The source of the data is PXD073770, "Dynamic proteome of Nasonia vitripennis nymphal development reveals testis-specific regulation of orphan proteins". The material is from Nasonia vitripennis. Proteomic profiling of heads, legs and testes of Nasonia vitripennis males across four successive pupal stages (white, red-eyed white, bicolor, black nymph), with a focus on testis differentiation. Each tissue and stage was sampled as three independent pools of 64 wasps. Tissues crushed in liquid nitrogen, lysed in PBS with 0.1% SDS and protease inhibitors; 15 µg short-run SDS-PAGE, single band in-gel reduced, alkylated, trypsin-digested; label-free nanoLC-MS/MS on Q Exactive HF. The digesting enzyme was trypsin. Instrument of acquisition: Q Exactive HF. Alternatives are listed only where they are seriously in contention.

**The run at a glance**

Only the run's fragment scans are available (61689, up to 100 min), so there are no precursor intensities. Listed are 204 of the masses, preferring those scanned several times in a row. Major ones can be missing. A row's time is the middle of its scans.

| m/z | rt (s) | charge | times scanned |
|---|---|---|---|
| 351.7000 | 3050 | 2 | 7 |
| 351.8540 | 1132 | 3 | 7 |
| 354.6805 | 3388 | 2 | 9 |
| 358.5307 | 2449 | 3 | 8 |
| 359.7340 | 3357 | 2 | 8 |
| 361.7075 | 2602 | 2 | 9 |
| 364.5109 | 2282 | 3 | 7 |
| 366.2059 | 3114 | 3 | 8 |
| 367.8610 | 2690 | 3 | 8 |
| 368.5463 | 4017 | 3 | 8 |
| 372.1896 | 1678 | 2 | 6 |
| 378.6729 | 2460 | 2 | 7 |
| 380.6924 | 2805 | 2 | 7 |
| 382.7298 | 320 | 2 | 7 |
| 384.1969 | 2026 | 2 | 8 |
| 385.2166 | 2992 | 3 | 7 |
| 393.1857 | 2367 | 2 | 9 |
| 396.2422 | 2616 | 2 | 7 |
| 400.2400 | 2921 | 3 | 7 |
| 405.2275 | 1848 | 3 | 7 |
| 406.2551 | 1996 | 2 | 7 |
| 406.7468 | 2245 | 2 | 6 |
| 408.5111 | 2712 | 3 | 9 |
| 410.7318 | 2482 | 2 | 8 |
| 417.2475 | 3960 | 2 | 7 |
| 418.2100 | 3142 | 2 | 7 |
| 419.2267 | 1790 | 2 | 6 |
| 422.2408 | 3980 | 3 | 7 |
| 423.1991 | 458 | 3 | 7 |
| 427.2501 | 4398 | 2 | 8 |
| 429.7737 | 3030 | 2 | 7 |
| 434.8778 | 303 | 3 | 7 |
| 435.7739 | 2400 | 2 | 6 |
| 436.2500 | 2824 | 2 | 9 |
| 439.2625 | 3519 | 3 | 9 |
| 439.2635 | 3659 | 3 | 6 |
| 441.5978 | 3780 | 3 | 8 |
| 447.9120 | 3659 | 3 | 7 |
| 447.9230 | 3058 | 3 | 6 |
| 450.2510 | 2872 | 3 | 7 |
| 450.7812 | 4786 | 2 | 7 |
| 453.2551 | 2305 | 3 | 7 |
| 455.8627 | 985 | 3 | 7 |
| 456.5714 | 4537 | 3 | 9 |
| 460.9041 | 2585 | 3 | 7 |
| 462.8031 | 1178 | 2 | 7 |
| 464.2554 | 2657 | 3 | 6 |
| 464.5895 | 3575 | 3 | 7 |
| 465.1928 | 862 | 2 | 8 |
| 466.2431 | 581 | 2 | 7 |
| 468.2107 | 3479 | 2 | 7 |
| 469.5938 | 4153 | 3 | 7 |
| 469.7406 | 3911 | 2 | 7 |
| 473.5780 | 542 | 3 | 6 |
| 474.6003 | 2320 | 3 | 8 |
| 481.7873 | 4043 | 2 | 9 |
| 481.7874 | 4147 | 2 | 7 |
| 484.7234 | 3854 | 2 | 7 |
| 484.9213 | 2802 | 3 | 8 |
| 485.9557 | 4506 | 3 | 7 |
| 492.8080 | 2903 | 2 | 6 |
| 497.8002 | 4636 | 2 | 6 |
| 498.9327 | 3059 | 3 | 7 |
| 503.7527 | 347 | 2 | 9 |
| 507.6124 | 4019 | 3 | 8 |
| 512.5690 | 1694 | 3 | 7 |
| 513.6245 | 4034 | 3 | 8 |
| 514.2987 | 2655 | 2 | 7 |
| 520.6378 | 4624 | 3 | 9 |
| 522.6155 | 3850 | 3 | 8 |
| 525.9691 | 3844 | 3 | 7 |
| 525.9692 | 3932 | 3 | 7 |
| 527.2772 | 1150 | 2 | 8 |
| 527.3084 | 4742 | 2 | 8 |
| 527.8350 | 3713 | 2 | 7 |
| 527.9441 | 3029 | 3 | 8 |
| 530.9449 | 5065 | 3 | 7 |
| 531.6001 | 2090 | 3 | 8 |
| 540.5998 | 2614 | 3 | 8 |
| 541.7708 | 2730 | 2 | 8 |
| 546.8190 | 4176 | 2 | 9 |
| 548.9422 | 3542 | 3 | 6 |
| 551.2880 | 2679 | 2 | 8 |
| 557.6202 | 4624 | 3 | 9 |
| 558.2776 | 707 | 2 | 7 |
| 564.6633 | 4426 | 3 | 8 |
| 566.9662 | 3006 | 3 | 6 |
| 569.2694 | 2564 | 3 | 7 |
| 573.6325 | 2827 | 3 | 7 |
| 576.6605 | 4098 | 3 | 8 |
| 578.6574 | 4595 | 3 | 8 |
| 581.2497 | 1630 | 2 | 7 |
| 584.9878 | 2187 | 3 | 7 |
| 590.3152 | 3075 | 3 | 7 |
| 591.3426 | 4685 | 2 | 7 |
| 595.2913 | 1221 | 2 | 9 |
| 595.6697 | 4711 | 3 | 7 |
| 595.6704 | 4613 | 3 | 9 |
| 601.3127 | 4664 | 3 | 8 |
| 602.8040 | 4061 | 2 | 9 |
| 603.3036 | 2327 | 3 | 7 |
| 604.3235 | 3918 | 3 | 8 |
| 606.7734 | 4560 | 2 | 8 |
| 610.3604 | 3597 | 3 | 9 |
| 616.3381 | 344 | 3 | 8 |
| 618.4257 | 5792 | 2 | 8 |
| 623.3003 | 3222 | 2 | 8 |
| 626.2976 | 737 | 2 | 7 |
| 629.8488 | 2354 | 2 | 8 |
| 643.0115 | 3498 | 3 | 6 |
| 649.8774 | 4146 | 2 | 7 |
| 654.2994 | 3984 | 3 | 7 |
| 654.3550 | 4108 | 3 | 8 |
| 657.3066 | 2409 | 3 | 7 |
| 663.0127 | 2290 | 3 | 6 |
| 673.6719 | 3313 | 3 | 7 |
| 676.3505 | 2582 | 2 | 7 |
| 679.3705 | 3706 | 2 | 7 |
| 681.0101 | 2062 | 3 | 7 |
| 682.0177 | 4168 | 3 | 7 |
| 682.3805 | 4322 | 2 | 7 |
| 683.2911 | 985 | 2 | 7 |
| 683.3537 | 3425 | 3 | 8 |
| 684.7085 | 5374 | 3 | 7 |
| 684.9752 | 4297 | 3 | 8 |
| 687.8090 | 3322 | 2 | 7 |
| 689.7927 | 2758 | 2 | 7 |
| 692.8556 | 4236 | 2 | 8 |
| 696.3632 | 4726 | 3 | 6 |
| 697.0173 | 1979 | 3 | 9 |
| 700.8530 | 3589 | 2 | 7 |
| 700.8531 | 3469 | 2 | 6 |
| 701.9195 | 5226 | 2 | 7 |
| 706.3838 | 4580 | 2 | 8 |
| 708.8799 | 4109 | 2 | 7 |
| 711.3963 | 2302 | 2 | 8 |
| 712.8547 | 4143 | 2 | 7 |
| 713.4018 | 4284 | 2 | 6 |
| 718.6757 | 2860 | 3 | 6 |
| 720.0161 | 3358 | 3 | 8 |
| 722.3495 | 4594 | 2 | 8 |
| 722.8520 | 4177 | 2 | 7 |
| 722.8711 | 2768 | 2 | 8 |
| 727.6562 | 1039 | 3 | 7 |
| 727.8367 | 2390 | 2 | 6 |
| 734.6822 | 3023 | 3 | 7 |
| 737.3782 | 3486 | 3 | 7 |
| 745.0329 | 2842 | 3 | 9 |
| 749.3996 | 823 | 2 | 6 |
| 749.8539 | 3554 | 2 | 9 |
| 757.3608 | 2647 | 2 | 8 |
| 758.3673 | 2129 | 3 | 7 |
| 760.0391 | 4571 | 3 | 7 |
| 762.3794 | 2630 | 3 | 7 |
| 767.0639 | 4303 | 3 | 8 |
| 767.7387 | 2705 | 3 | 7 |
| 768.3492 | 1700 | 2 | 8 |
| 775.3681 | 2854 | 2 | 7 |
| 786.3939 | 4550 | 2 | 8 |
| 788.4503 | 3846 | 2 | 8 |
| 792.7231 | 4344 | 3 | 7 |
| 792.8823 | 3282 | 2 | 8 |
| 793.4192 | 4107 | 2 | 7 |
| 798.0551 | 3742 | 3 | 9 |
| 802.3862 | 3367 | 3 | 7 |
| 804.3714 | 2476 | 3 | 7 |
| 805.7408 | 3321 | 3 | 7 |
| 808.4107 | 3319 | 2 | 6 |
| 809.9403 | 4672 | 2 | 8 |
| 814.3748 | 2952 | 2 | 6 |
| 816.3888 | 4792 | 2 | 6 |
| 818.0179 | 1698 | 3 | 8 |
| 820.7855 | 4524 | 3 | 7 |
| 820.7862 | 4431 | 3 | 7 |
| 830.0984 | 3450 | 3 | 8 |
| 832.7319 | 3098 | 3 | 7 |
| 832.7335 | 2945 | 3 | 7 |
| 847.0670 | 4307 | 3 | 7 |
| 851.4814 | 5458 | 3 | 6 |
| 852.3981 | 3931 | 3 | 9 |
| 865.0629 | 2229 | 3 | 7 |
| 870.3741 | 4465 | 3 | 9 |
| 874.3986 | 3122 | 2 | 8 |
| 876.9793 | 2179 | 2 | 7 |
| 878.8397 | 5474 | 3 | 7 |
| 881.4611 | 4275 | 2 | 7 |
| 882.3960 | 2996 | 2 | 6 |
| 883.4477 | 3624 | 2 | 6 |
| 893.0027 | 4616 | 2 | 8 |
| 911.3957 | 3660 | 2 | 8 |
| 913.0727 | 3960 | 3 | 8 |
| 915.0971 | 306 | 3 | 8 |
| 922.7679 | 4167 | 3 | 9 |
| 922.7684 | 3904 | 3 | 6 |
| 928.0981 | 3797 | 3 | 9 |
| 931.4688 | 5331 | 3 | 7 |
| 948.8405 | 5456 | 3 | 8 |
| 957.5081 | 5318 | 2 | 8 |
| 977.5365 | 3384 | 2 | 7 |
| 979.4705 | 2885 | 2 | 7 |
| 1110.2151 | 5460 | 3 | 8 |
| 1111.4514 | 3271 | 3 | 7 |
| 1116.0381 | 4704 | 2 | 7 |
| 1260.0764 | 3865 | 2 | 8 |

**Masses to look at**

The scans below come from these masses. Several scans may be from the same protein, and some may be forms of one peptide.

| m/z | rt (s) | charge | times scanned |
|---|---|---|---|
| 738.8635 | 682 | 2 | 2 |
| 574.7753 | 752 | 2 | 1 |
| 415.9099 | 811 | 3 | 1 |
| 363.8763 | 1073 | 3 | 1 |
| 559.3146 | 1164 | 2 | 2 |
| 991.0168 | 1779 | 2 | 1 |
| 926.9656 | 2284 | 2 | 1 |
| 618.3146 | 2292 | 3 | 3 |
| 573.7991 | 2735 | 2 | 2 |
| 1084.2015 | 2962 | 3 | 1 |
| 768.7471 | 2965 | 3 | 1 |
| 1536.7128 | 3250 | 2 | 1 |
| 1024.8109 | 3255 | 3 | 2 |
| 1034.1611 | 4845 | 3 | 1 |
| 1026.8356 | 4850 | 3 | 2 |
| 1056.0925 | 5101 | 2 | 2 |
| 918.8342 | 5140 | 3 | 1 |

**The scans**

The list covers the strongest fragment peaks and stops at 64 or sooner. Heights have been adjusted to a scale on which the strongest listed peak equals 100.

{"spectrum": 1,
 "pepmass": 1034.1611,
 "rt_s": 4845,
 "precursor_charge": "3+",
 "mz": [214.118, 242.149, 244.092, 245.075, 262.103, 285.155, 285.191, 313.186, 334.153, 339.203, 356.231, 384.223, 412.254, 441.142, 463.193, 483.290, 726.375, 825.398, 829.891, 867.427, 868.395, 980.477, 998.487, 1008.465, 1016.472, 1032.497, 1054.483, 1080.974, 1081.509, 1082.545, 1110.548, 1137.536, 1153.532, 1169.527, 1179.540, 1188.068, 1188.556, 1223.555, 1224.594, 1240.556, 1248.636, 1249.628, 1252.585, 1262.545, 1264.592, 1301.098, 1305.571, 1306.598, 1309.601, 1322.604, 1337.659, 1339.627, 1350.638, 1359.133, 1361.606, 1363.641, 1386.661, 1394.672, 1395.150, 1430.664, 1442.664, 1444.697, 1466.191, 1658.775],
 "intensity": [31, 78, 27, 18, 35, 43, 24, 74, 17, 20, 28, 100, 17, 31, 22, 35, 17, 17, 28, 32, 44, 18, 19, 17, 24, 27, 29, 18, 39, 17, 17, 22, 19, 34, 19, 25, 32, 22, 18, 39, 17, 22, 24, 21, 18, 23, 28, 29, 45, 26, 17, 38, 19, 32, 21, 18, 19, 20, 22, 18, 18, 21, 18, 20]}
First choice: AVAAAVNETIESAGVNEIVADSVHQNNLNE, carrying a sodium ion in place of a proton (+21.982 Da) at an undetermined site (confidence 0.90)
Protein: Uncharacterized protein (100119412, A0A7M7G403)
Fragment annotation: int. VN = 214.118 | b3 = 242.149 | y2-H2O = 244.092 | y2-NH3 = 245.075 | y2 = 262.103 | int. AVN = 285.155 | a4 = 285.191 | b4 = 313.186 | a5 = 356.231 | b5 = 384.223 | b6 = 483.290 | b8 = 726.375 | y7 = 868.395 | y19^2 = 1016.472 | y9 = 1054.483 | y20^2 = 1080.974 | y21^2 = 1137.536 | y10 = 1169.527 | y22-NH3^2 = 1179.540 | y22^2 = 1188.068 | y11 = 1240.556 | b25^2 = 1249.628 | y23^2 = 1252.585 | y24-NH3^2 = 1301.098 | y24^2 = 1309.601 | y12-NH3 = 1322.604 | y12 = 1339.627 | y25-NH3^2 = 1350.638 | y25^2 = 1359.133 | b27^2 = 1363.641 | y26^2 = 1394.672

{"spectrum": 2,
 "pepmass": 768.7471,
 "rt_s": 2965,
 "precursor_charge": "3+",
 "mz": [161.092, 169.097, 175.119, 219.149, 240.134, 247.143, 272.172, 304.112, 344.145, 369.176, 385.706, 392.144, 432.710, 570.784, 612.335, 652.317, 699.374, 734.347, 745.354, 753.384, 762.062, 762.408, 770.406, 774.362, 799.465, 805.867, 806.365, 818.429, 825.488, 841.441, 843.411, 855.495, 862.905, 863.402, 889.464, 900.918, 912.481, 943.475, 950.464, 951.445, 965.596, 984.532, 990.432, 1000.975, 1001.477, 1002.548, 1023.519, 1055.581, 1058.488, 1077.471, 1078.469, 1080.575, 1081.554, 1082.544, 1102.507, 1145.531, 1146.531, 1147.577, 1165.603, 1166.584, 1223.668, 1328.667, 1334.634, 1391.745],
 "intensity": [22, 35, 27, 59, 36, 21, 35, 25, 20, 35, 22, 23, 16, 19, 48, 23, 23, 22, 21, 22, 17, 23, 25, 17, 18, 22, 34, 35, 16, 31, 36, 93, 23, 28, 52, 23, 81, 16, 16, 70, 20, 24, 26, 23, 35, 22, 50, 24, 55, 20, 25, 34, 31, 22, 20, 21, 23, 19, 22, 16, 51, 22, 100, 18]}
First choice: KEEAAAVAAAPAPAAEPVAAAVAEK as its M+1 isotope (confidence 0.90)
Protein: Uncharacterized protein (100119412, A0A7M7G403)
Fragment annotation: b2-H2O = 240.134 | b3-H2O = 369.176 | b8^2 = 385.706 | y13^2 = 612.335 | b7 = 699.374 | b8-NH3 = 753.384 | p-H2O^3 = 762.408 | b8 = 770.406 | b9 = 841.441 | y9 = 855.495 | b10 = 912.481 | y10 = 984.532 | y11 = 1055.581 | b12 = 1080.575 | y13 = 1223.668 | y15 = 1391.745

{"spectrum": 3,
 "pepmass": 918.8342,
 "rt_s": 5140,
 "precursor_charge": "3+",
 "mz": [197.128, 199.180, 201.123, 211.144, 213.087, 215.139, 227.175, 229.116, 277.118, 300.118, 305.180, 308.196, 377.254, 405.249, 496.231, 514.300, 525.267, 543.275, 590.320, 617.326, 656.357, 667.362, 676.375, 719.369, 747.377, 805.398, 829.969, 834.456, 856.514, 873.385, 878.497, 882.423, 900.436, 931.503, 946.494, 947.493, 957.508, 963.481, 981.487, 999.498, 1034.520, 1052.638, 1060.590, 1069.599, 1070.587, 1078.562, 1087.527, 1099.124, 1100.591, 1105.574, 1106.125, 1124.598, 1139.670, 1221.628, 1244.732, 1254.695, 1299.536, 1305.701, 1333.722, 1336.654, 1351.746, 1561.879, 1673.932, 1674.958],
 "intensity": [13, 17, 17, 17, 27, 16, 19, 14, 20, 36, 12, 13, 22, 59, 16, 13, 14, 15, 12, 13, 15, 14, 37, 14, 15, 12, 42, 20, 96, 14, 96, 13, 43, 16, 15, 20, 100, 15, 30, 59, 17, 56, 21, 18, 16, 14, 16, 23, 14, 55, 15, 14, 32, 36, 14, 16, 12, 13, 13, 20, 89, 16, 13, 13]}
First choice: TLEAQLEDVPPPLPDSPVPLEVIASK (confidence 0.99)
Protein: Uncharacterized protein (100119412, A0A7M7G403)
Fragment annotation: b2-H2O = 197.128 | y4-NH3^2 = 201.123 | int. PL = 211.144 | int. PD = 213.087 | b2 = 215.139 | int. EV = 229.116 | int. PDS = 300.118 | y3 = 305.180 | int. PPL = 308.196 | int. PPPL = 405.249 | b5-H2O = 525.267 | b5 = 543.275 | int. PPPLPD = 617.326 | b6 = 656.357 | y13-H2O^2 = 667.362 | y13^2 = 676.375 | y16^2 = 829.969 | y8 = 856.514 | y17^2 = 878.497 | b8-H2O = 882.423 | b8 = 900.436 | b9-H2O = 981.487 | b9 = 999.498 | y10 = 1052.638 | y11 = 1139.670 | y12 = 1254.695 | y13-H2O = 1333.722 | y13 = 1351.746 | y15 = 1561.879

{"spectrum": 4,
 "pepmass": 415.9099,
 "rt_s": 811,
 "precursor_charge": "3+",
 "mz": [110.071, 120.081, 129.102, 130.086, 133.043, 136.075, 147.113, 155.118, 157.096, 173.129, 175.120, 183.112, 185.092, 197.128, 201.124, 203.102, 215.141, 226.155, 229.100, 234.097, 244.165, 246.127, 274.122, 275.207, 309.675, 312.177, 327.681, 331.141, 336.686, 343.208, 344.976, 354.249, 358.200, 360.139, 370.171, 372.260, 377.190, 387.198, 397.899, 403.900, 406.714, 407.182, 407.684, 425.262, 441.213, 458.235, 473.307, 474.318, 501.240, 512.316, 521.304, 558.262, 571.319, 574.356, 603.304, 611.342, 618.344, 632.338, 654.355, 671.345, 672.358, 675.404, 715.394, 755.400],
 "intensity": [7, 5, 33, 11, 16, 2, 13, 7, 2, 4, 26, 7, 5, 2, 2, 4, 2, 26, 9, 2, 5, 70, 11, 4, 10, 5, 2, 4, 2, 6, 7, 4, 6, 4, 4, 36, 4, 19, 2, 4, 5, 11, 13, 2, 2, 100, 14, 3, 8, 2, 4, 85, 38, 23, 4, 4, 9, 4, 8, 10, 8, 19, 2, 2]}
First choice: RSVDITTTPKK (confidence 0.99)
Protein: Uncharacterized protein (100119412, A0A7M7G403)
Fragment annotation: y1-H2O = 129.102 | y1-NH3 = 130.086 | y1 = 147.113 | y2 = 275.207 | b6-H2O^2 = 327.681 | b6^2 = 336.686 | b3 = 343.208 | y3-H2O = 354.249 | y3 = 372.260 | b4-NH3 = 441.213 | b4 = 458.235 | y4 = 473.307 | b5 = 571.319 | y5 = 574.356 | b6-H2O = 654.355 | y6 = 675.404 | b7-H2O = 755.400
Probable second peptide in the scan: C(+57.02)LGNPDR (2+), giving y1 = 175.120 | b2 = 274.122 | b3 = 331.141 | y3 = 387.198 | y4 = 501.240 | y5 = 558.262 | y6 = 671.345

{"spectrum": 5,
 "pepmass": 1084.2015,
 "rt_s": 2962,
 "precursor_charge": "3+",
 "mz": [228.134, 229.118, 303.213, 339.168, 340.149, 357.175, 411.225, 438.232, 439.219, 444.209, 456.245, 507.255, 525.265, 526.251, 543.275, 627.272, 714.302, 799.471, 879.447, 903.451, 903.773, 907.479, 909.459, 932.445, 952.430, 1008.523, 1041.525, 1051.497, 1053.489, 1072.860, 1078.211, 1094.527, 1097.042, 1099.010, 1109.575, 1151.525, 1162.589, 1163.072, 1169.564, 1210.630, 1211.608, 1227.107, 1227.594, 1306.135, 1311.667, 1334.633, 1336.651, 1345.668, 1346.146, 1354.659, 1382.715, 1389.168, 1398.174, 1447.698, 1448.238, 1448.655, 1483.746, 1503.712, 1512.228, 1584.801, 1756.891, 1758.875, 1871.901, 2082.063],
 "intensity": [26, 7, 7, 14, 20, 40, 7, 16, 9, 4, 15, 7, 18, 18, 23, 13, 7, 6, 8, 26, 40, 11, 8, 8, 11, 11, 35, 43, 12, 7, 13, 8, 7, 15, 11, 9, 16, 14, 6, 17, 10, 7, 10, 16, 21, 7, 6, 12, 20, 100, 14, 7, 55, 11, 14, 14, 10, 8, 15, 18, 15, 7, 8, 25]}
First choice: QVEVSPGTENQPIDTATTATTTTSSSITERK (confidence 0.99)
Protein: Uncharacterized protein (100119412, A0A7M7G403)
Fragment annotation: b2 = 228.134 | int. VE = 229.118 | y2 = 303.213 | b3-H2O = 339.168 | b3-NH3 = 340.149 | b3 = 357.175 | b4-H2O = 438.232 | b4-NH3 = 439.219 | b4 = 456.245 | b5-H2O = 525.265 | b5-NH3 = 526.251 | b5 = 543.275 | int. PGTENQ = 627.272 | y8 = 907.479 | y9 = 1008.523 | y20^2 = 1041.525 | p-H2O^3 = 1078.211 | y21-NH3^2 = 1097.042 | y10 = 1109.575 | b11-H2O = 1151.525 | y22^2 = 1162.589 | y11 = 1210.630 | y23^2 = 1227.107 | y25^2 = 1306.135 | y12 = 1311.667 | y26-H2O^2 = 1345.668 | y26-NH3^2 = 1346.146 | y26^2 = 1354.659 | y13 = 1382.715 | y27-H2O^2 = 1389.168 | y27^2 = 1398.174 | y28^2 = 1447.698 | y14 = 1483.746 | y29-NH3^2 = 1503.712 | y29^2 = 1512.228 | y15 = 1584.801 | y17 = 1756.891 | y18 = 1871.901 | y20 = 2082.063

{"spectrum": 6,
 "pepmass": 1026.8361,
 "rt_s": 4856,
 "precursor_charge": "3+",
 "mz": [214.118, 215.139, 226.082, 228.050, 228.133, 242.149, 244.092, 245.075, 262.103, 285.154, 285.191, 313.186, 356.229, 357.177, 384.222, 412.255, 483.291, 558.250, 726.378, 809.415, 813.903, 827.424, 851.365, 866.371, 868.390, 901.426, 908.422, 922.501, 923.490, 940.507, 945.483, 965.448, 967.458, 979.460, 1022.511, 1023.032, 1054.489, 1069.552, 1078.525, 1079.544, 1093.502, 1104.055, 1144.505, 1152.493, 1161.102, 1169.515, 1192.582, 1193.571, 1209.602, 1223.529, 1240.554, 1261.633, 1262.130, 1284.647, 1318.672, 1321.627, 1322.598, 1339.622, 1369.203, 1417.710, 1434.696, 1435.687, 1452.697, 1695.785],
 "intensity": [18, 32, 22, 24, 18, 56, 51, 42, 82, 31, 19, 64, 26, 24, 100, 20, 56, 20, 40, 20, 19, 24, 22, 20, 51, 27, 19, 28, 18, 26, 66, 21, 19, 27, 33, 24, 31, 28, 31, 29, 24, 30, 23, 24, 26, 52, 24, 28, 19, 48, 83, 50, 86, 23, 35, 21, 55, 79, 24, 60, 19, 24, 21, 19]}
Relative to scan 1, the neutral mass is about 21.98 Da lighter. The peaks in common include that scan's b6, b8, y2, y7, y9, y10, y11 and y12.
First choice: AVAAAVNETIESAGVNEIVADSVHQNNLNE (confidence 0.99)
Protein: Uncharacterized protein (100119412, A0A7M7G403)
Fragment annotation: int. VN = 214.118 | int. TI = 215.139 | int. NL = 228.133 | b3 = 242.149 | y2-H2O = 244.092 | y2-NH3 = 245.075 | y2 = 262.103 | int. AVN = 285.154 | a4 = 285.191 | b4 = 313.186 | a5 = 356.229 | y3-H2O = 357.177 | b5 = 384.222 | b6 = 483.291 | b8 = 726.378 | b9-H2O = 809.415 | b9 = 827.424 | y7-NH3 = 851.365 | y7 = 868.390 | b10-H2O = 922.501 | b10-NH3 = 923.490 | b10 = 940.507 | y8 = 967.458 | y9 = 1054.489 | b11 = 1069.552 | y10-NH3 = 1152.493 | y10 = 1169.515 | b13-H2O = 1209.602 | y11-NH3 = 1223.529 | y11 = 1240.554 | b14 = 1284.647 | y12-NH3 = 1322.598 | y12 = 1339.622 | y13-H2O = 1434.696 | y13-NH3 = 1435.687 | y13 = 1452.697 | y15 = 1695.785

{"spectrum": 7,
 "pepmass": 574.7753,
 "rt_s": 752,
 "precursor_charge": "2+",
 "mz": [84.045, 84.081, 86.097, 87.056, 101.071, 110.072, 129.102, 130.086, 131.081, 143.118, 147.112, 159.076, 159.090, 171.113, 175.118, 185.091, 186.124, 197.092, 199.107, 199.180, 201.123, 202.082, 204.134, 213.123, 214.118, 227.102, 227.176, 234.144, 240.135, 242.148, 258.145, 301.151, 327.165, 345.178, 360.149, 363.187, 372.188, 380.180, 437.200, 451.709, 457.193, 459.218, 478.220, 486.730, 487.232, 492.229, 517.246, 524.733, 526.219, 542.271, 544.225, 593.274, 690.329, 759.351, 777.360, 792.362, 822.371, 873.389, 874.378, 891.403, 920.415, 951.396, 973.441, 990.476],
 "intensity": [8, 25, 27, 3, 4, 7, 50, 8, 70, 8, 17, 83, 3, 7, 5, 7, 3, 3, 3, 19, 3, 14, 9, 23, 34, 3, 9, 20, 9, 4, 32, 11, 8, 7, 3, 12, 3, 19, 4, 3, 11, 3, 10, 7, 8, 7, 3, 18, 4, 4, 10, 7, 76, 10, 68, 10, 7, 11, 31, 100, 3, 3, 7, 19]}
First choice: SAVNSPTEESK (confidence 0.99)
Protein: Uncharacterized protein (100119412, A0A7M7G403)
Fragment annotation: imm E-H2O = 84.045 | imm K-NH3 = 84.081 | imm N = 87.056 | y1-H2O = 129.102 | y1-NH3 = 130.086 | a2 = 131.081 | int. AV-CO = 143.118 | y1 = 147.112 | b2 = 159.076 | int. AV = 171.113 | int. SP = 185.091 | int. VN-CO = 186.124 | int. PT = 199.107 | int. NS = 202.082 | int. VN = 214.118 | y2 = 234.144 | b3-H2O = 240.135 | b3 = 258.145 | int. VNS = 301.151 | y3-H2O = 345.178 | y3 = 363.187 | b4 = 372.188 | y7-H2O^2 = 380.180 | y8-H2O^2 = 437.200 | int. PTEE = 457.193 | b5 = 459.218 | y9-H2O^2 = 486.730 | y9-H2O^2 M+1 = 487.232 | y4 = 492.229 | int. PTEES = 544.225 | y5 = 593.274 | y6 = 690.329 | y7-H2O = 759.351 | y7 = 777.360 | y8-H2O = 873.389 | y8-NH3 = 874.378 | y8 = 891.403 | y9-NH3 = 973.441 | y9 = 990.476

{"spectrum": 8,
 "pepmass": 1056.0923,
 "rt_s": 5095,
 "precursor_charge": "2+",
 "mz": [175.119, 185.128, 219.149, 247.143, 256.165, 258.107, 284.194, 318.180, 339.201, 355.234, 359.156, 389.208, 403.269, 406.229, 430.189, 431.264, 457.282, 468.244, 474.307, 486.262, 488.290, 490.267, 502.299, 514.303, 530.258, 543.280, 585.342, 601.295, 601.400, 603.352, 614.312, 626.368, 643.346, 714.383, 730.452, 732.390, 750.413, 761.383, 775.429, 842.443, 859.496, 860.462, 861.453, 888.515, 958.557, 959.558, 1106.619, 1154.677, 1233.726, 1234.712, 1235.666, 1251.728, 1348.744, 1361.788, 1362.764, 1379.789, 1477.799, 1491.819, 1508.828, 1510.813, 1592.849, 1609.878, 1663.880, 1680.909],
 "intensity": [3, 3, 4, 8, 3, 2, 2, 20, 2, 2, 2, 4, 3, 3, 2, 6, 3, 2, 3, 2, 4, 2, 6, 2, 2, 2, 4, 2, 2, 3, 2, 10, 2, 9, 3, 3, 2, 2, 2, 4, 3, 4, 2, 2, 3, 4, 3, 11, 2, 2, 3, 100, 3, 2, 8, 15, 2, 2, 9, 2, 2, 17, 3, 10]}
First choice: FVALATEQPPVVEEVLTIR (confidence 0.99)
Protein: Uncharacterized protein (100119412, A0A7M7G403)
Fragment annotation: y1 = 175.119 | int. AL = 185.128 | a2 = 219.149 | b2 = 247.143 | int. ALA = 256.165 | int. EQ = 258.107 | int. VAL = 284.194 | b3 = 318.180 | int. VALA = 355.234 | int. TEQ = 359.156 | a4 = 403.269 | b4 = 431.264 | a5 = 474.307 | b5 = 502.299 | b6-H2O = 585.342 | y5 = 601.400 | b6 = 603.352 | y11^2 = 626.368 | b7-H2O = 714.383 | y6 = 730.452 | b7 = 732.390 | b8-H2O = 842.443 | y7 = 859.496 | b8 = 860.462 | y8 = 958.557 | y8 M+1 = 959.558 | y10 = 1154.677 | y11-H2O = 1233.726 | y11-NH3 = 1234.712 | b12-NH3 = 1235.666 | y11 = 1251.728 | y12-H2O = 1361.788 | y12-NH3 = 1362.764 | y12 = 1379.789 | y13-NH3 = 1491.819 | y13 = 1508.828 | y15-NH3 = 1663.880 | y15 = 1680.909
Probable second peptide in the scan: VTTM(+15.99)DAELEFAIQQITTGK (2+), giving y4 = 406.229 | y7 = 775.429 | y8 = 888.515 | y10 = 1106.619 | y12 = 1348.744

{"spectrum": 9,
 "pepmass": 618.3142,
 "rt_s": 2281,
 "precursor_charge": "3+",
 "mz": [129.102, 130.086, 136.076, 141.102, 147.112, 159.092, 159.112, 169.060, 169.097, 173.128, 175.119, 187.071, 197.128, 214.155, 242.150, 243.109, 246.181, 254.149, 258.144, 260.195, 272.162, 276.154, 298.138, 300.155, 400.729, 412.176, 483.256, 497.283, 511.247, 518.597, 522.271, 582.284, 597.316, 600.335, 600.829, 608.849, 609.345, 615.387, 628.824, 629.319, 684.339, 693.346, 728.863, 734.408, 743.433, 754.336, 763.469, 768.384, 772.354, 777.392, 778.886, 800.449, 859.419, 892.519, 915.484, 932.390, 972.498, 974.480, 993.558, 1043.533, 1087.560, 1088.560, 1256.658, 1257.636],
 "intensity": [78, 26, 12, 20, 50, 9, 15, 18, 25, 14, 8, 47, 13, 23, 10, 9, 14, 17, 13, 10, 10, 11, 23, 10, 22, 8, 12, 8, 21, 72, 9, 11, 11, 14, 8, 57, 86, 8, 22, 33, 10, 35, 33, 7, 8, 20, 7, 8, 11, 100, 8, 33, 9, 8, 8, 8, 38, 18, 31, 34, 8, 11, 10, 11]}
First choice: EGIPAEGGVAGDGPEKIEK (confidence 0.99)
Protein: Uncharacterized protein (100119412, A0A7M7G403)
Fragment annotation: y1-H2O = 129.102 | y1-NH3 = 130.086 | int. PA-CO = 141.102 | y1 = 147.112 | b2-H2O = 169.060 | int. PA = 169.097 | b2 = 187.071 | y2-H2O = 258.144 | a3 = 272.162 | y2 = 276.154 | int. PAE = 298.138 | b3 = 300.155 | y7^2 = 400.729 | int. PAEGGV = 511.247 | y16^3 = 518.597 | y10^2 = 522.271 | y13^2 = 628.824 | y14-H2O^2 = 684.339 | y14^2 = 693.346 | y15^2 = 728.863 | y6 = 743.433 | y16-H2O^2 = 768.384 | y16^2 = 777.392 | y7 = 800.449 | y8 = 915.484 | y9 = 972.498 | y10 = 1043.533

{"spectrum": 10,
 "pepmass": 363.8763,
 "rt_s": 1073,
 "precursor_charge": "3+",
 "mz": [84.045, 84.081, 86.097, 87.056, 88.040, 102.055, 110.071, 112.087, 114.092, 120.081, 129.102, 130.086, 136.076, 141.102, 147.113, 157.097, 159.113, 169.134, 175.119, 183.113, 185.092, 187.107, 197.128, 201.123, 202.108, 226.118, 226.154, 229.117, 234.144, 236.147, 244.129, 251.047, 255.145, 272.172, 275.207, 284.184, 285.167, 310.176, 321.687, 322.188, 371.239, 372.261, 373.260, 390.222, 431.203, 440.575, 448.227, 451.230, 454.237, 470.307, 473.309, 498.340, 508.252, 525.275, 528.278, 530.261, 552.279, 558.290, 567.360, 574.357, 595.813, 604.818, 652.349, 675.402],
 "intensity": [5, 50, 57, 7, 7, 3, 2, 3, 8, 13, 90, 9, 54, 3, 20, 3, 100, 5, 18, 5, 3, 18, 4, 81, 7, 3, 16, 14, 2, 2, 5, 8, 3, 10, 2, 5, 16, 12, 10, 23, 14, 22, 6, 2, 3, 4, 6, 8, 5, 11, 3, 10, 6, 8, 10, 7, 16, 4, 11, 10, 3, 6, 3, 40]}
Against scan 4, the neutral mass is about 156.10 Da lighter. Shared peaks include scan 4's y1, y2, y3, y4, y5 and y6. Moved by the same mass: that scan's b3 to 187.107 (b2 here).
First choice: SVDITTTPKK (confidence 0.99)
Protein: Uncharacterized protein (100119412, A0A7M7G403)
Fragment annotation: imm K-NH3 = 84.081 | imm L/I = 86.097 | imm D = 88.040 | y1-H2O = 129.102 | y1-NH3 = 130.086 | y1 = 147.113 | a2 = 159.113 | b2 = 187.107 | y2 = 275.207 | y3 = 372.261 | y4 = 473.309 | y5 = 574.357 | y6 = 675.402

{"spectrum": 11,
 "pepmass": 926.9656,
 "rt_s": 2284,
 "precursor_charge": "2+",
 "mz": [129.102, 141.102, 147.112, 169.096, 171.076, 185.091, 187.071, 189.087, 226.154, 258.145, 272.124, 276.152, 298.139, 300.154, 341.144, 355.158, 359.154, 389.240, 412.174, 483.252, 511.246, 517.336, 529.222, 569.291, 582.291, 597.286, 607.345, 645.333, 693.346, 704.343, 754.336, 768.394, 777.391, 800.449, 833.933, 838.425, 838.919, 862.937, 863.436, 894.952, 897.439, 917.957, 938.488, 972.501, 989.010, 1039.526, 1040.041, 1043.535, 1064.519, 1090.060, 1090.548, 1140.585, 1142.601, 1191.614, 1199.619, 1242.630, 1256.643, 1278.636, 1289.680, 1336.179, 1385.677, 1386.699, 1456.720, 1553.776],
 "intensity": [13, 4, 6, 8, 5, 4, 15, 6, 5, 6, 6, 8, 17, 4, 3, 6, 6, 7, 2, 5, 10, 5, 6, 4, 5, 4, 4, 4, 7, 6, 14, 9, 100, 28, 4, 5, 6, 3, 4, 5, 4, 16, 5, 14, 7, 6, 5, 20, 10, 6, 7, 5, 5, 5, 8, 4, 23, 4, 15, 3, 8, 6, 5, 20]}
The same neutral mass as scan 9, at another charge and at about the same time. Shared peaks include scan 9's b3, y1, y2, y7, y9, y10, y14^2 and y16^2.
First choice: EGIPAEGGVAGDGPEKIEK (confidence 0.99)
Protein: Uncharacterized protein (100119412, A0A7M7G403)
Fragment annotation: y1-H2O = 129.102 | int. PA-CO = 141.102 | y1 = 147.112 | int. PA = 169.096 | b2 = 187.071 | y2-H2O = 258.145 | y2 = 276.152 | int. PAE = 298.139 | b3 = 300.154 | int. PAEG = 355.158 | y3 = 389.240 | int. PAEGGV = 511.246 | y4 = 517.336 | a6 = 569.291 | b6 = 597.286 | y14^2 = 693.346 | y16^2 = 777.391 | y7 = 800.449 | y17^2 = 833.933 | p-H2O^2 = 917.957 | y9 = 972.501 | y10 = 1043.535 | y11 = 1142.601 | y12 = 1199.619 | y13 = 1256.643 | y14 = 1385.677 | y15 = 1456.720 | y16 = 1553.776

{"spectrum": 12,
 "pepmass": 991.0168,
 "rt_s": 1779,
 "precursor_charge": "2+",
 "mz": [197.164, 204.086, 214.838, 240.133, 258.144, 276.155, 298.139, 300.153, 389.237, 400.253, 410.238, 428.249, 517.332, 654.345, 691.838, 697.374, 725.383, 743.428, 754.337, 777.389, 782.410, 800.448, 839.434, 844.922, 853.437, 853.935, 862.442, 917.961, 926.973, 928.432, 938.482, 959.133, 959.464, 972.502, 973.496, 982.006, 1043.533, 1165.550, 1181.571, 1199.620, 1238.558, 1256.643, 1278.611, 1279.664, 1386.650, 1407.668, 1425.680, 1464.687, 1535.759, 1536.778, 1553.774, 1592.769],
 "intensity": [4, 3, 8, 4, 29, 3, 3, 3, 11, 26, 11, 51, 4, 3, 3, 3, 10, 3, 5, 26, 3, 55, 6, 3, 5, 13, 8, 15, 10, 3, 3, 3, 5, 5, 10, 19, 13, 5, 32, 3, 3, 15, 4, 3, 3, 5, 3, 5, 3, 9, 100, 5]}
Against scan 9, this peptide measures about 128.10 Da heavier. Recurring here: scan 9's y2, y6, y7, y9, y10 and y16^2. Shifted by that mass: scan 9's b3 to 428.249 (b4 here).
First choice: KEGIPAEGGVAGDGPEKIEK (confidence 0.99)
Protein: Uncharacterized protein (100119412, A0A7M7G403)
Fragment annotation: b2-H2O = 240.133 | b2 = 258.144 | y2 = 276.155 | b3-NH3 = 298.139 | int. EGI = 300.153 | y3 = 389.237 | a4 = 400.253 | b4-H2O = 410.238 | b4 = 428.249 | y4 = 517.332 | b7 = 725.383 | y6 = 743.428 | y16^2 = 777.389 | b8 = 782.410 | y7 = 800.448 | b9 = 839.434 | b18-NH3^2 = 844.922 | b18^2 = 853.437 | y18-NH3^2 = 853.935 | y18^2 = 862.442 | b19^2 = 917.961 | y19^2 = 926.973 | b10 = 938.482 | y9 = 972.502 | p-H2O^2 = 982.006 | y10 = 1043.533 | b13 = 1181.571 | y12 = 1199.620 | y13 = 1256.643 | b16 = 1464.687 | y16-H2O = 1535.759 | y16 = 1553.774 | b17 = 1592.769

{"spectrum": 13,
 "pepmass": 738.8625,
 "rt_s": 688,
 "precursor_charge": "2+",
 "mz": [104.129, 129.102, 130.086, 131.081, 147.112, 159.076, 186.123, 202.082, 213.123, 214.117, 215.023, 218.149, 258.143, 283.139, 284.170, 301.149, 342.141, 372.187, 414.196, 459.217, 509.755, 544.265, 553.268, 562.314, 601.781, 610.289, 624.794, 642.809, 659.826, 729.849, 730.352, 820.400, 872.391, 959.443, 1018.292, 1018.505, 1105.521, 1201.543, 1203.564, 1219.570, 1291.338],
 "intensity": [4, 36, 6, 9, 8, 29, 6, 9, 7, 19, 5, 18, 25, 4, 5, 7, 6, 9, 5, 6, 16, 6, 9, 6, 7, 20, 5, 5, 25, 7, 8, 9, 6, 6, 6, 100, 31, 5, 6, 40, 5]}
Compared with scan 7, the neutral mass is about 328.17 Da heavier. The peaks in common include scan 7's b2, b3, b4, b5 and y1. Moved by the same mass: that scan's y2 to 562.314 (y5 here), y4 to 820.400 (y7 here), y6 to 1018.505 (y9 here), y7 to 1105.521 (y10 here), y8 to 1219.570 (y11 here).
First choice: SAVNSPTEESKEAK (confidence 0.99)
Protein: Uncharacterized protein (100119412, A0A7M7G403)
Fragment annotation: y1-H2O = 129.102 | y1-NH3 = 130.086 | a2 = 131.081 | y1 = 147.112 | b2 = 159.076 | int. VN-CO = 186.123 | int. NS = 202.082 | int. VN = 214.117 | y2 = 218.149 | b3 = 258.143 | int. VNS-H2O = 283.139 | int. VNS = 301.149 | b4 = 372.187 | b5 = 459.217 | y9^2 = 509.755 | y10-H2O^2 = 544.265 | y10^2 = 553.268 | y5 = 562.314 | y11-NH3^2 = 601.781 | y11^2 = 610.289 | y12^2 = 659.826 | p-H2O^2 = 729.849 | p-NH3^2 = 730.352 | y7 = 820.400 | y9 = 1018.505 | y10 = 1105.521 | y11-H2O = 1201.543 | y11 = 1219.570

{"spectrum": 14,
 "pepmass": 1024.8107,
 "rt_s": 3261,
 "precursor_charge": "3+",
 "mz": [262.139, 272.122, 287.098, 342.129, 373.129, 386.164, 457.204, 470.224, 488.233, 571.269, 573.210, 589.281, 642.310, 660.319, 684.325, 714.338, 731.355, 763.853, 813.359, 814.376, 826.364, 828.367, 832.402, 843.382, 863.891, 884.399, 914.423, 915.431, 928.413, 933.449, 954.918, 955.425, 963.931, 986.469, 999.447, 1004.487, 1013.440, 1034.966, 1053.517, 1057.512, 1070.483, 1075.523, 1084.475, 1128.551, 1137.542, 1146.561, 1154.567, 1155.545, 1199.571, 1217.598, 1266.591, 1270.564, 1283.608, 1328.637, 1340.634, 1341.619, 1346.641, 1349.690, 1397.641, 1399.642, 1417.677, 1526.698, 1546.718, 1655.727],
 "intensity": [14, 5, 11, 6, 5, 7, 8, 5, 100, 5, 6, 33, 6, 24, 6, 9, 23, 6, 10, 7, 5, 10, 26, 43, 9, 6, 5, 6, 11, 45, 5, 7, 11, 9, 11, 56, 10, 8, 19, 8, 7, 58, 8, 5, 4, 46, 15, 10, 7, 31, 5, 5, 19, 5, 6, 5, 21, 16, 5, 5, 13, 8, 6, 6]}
First choice: NGDVAKEEPLTEGGEEAEAAAATTAATPEDK (confidence 0.99)
Protein: Uncharacterized protein (100119412, A0A7M7G403)
Fragment annotation: y2 = 262.139 | int. GDV = 272.122 | b3 = 287.098 | int. PED = 342.129 | b4 = 386.164 | b5 = 457.204 | y4-H2O = 470.224 | y4 = 488.233 | y5-H2O = 571.269 | y5 = 589.281 | b12^2 = 642.310 | y6 = 660.319 | b7 = 714.338 | y7 = 731.355 | b15^2 = 763.853 | b16^2 = 828.367 | y8 = 832.402 | b8 = 843.382 | b17^2 = 863.891 | y9-H2O = 915.431 | b18^2 = 928.413 | y9 = 933.449 | b19-H2O^2 = 954.918 | b19-H2O^2 M+1 = 955.425 | b19^2 = 963.931 | y10-H2O = 986.469 | b20^2 = 999.447 | y10 = 1004.487 | b21^2 = 1034.966 | b10 = 1053.517 | y11-H2O = 1057.512 | b22^2 = 1070.483 | y11 = 1075.523 | y12-H2O = 1128.551 | b11-NH3 = 1137.542 | y12 = 1146.561 | b11 = 1154.567 | y13 = 1217.598 | b12-NH3 = 1266.591 | b12 = 1283.608 | y14-H2O = 1328.637 | b13 = 1340.634 | b28^2 = 1341.619 | y14 = 1346.641 | b14 = 1397.641 | y15 = 1417.677 | b15 = 1526.698 | y16 = 1546.718 | b16 = 1655.727

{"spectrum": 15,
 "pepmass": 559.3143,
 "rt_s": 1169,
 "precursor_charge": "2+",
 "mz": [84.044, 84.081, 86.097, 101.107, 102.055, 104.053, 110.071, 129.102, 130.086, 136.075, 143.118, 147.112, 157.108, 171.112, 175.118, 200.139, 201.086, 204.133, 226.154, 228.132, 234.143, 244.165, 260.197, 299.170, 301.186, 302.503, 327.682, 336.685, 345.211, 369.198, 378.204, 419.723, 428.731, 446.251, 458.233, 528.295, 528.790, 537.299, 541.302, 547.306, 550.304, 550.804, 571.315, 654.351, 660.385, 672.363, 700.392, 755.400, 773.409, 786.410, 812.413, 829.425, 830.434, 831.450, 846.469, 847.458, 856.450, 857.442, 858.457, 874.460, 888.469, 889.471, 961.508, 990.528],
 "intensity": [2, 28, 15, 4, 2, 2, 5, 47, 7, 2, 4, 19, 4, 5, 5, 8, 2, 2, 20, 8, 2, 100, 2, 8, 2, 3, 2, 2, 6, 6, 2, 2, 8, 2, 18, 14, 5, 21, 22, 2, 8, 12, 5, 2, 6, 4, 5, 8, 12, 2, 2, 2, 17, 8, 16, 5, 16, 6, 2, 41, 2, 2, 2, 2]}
Against scan 4, the neutral mass is about 128.09 Da lighter. Recurring here: that scan's b4, b5, b6^2 and y1. Moved by the same mass: scan 4's y3 to 244.165 (y2 here), y4 to 345.211 (y3 here), y6 to 547.306 (y5 here).
First choice: RSVDITTTPK (confidence 0.99)
Protein: Uncharacterized protein (100119412, A0A7M7G403)
Fragment annotation: imm K-NH3 = 84.081 | imm L/I = 86.097 | imm K = 101.107 | y1-H2O = 129.102 | y1-NH3 = 130.086 | y1 = 147.112 | y2-H2O = 226.154 | y2 = 244.165 | b6-H2O^2 = 327.682 | b6^2 = 336.685 | y3 = 345.211 | b7-H2O^2 = 378.204 | b8-H2O^2 = 428.731 | b4 = 458.233 | y5 = 547.306 | p-H2O^2 = 550.304 | p-NH3^2 = 550.804 | b5 = 571.315 | b6-H2O = 654.351 | y6 = 660.385 | b6 = 672.363 | b7-H2O = 755.400 | b7 = 773.409 | b8-H2O = 856.450 | b8 = 874.460 | y9 = 961.508

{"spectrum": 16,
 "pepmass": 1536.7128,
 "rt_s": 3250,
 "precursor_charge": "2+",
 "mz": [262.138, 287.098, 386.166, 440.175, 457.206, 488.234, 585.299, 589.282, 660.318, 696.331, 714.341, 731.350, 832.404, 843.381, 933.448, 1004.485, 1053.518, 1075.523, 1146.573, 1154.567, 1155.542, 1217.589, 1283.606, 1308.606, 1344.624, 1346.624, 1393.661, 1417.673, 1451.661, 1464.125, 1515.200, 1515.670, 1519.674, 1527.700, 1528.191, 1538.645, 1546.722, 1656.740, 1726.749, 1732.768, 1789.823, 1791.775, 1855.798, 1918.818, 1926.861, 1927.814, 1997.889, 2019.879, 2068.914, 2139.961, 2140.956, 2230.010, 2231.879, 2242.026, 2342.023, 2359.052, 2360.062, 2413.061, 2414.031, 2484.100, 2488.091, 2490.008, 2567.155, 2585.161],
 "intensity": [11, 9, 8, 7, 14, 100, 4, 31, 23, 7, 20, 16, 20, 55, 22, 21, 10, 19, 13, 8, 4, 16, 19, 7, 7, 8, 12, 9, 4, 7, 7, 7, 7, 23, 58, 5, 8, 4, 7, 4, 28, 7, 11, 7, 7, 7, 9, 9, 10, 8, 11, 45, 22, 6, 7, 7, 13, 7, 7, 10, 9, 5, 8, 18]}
Same neutral mass as scan 14, at another charge and at about the same time. The peaks in common include scan 14's y9, y10, y11, y12, y13, y14, y15 and y16.
First choice: NGDVAKEEPLTEGGEEAEAAAATTAATPEDK (confidence 0.99)
Protein: Uncharacterized protein (100119412, A0A7M7G403)
Fragment annotation: y2 = 262.138 | b3 = 287.098 | b4 = 386.166 | b5-NH3 = 440.175 | b5 = 457.206 | y4 = 488.234 | b6 = 585.299 | y5 = 589.282 | y6 = 660.318 | b7-H2O = 696.331 | b7 = 714.341 | y7 = 731.350 | y8 = 832.404 | b8 = 843.381 | y9 = 933.448 | y10 = 1004.485 | b10 = 1053.518 | y11 = 1075.523 | y12 = 1146.573 | b11 = 1154.567 | y13 = 1217.589 | b12 = 1283.606 | y26^2 = 1308.606 | y14 = 1346.624 | y28^2 = 1393.661 | y15 = 1417.673 | p-H2O^2 = 1527.700 | p-NH3^2 = 1528.191 | y16 = 1546.722 | b17 = 1726.749 | y18 = 1732.768 | y19 = 1789.823 | b18 = 1855.798 | y20 = 1918.818 | b19 = 1926.861 | b20 = 1997.889 | y21 = 2019.879 | b21 = 2068.914 | b22 = 2139.961 | b22 M+1 = 2140.956 | y23 = 2230.010 | b24 = 2342.023 | y24 = 2359.052 | y24 M+1 = 2360.062 | b25 = 2413.061 | b26 = 2484.100 | y25 = 2488.091 | b27-H2O = 2567.155 | b27 = 2585.161

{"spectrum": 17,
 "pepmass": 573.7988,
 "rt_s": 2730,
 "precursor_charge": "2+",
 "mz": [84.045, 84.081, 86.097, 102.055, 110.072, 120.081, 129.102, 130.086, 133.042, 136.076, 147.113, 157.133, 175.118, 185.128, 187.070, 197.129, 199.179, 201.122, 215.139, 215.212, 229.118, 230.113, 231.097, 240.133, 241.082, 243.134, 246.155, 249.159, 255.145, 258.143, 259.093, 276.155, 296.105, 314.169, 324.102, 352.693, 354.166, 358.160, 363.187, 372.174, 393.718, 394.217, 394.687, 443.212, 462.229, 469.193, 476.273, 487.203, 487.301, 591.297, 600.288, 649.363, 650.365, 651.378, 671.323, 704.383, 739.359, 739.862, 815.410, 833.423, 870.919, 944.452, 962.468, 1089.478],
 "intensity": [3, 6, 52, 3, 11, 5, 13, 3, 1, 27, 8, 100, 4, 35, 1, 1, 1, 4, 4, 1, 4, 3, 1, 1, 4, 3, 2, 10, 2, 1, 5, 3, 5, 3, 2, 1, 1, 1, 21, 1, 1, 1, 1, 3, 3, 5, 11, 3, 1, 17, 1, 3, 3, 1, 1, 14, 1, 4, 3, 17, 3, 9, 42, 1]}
First choice: AIEEIDISEK (confidence 0.99)
Protein: Uncharacterized protein (100119412, A0A7M7G403)
Fragment annotation: imm E-H2O = 84.045 | imm K-NH3 = 84.081 | imm L/I = 86.097 | imm E = 102.055 | y1-H2O = 129.102 | y1-NH3 = 130.086 | y1 = 147.113 | a2 = 157.133 | b2 = 185.128 | int. IS = 201.122 | int. IE-CO = 215.139 | int. ID = 229.118 | int. EE-CO = 231.097 | int. EE-H2O = 241.082 | int. IE = 243.134 | y2-H2O = 258.143 | int. EE = 259.093 | y2 = 276.155 | b3 = 314.169 | y6^2 = 352.693 | int. IEE-H2O = 354.166 | int. EID = 358.160 | y3 = 363.187 | int. IEE = 372.174 | b4 = 443.212 | y4 = 476.273 | int. EEID = 487.203 | y5 = 591.297 | b6 = 671.323 | y6 = 704.383 | y7-H2O = 815.410 | y7 = 833.423 | y8-H2O = 944.452 | y8 = 962.468

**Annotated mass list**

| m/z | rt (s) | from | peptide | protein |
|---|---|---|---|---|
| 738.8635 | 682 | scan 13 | SAVNSPTEESKEAK | Uncharacterized protein (A0A7M7G403) |
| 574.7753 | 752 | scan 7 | SAVNSPTEESK | Uncharacterized protein (A0A7M7G403) |
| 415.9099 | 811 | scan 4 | RSVDITTTPKK | Uncharacterized protein (A0A7M7G403) |
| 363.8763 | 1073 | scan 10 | SVDITTTPKK | Uncharacterized protein (A0A7M7G403) |
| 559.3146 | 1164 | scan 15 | RSVDITTTPK | Uncharacterized protein (A0A7M7G403) |
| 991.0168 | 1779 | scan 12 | KEGIPAEGGVAGDGPEKIEK | Uncharacterized protein (A0A7M7G403) |
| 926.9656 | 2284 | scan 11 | EGIPAEGGVAGDGPEKIEK | Uncharacterized protein (A0A7M7G403) |
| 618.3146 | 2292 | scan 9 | EGIPAEGGVAGDGPEKIEK | Uncharacterized protein (A0A7M7G403) |
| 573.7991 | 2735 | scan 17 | AIEEIDISEK | Uncharacterized protein (A0A7M7G403) |
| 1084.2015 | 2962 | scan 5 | QVEVSPGTENQPIDTATTATTTTSSSITERK | Uncharacterized protein (A0A7M7G403) |
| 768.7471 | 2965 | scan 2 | KEEAAAVAAAPAPAAEPVAAAVAEK as its M+1 isotope | Uncharacterized protein (A0A7M7G403) |
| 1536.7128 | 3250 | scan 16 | NGDVAKEEPLTEGGEEAEAAAATTAATPEDK | Uncharacterized protein (A0A7M7G403) |
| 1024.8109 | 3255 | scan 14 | NGDVAKEEPLTEGGEEAEAAAATTAATPEDK | Uncharacterized protein (A0A7M7G403) |
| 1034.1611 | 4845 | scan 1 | AVAAAVNETIESAGVNEIVADSVHQNNLNE, carrying a sodium ion in place of a proton (+21.982 Da) at an undetermined site | Uncharacterized protein (A0A7M7G403) |
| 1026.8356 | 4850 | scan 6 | AVAAAVNETIESAGVNEIVADSVHQNNLNE | Uncharacterized protein (A0A7M7G403) |
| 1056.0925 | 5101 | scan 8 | FVALATEQPPVVEEVLTIR | Uncharacterized protein (A0A7M7G403) |
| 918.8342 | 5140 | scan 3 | TLEAQLEDVPPPLPDSPVPLEVIASK | Uncharacterized protein (A0A7M7G403) |

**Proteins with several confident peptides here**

- Scans 1, 2, 3, 4, 5, 6, 7, 8, 9, 10, 11, 12, 13, 14, 15, 16 and 17: 14 peptides of Uncharacterized protein (100119412, A0A7M7G403). These scans cover residues 8-37, 176-220, 251-306, 385-403, 478-503 and 701-740 of its 740 residues.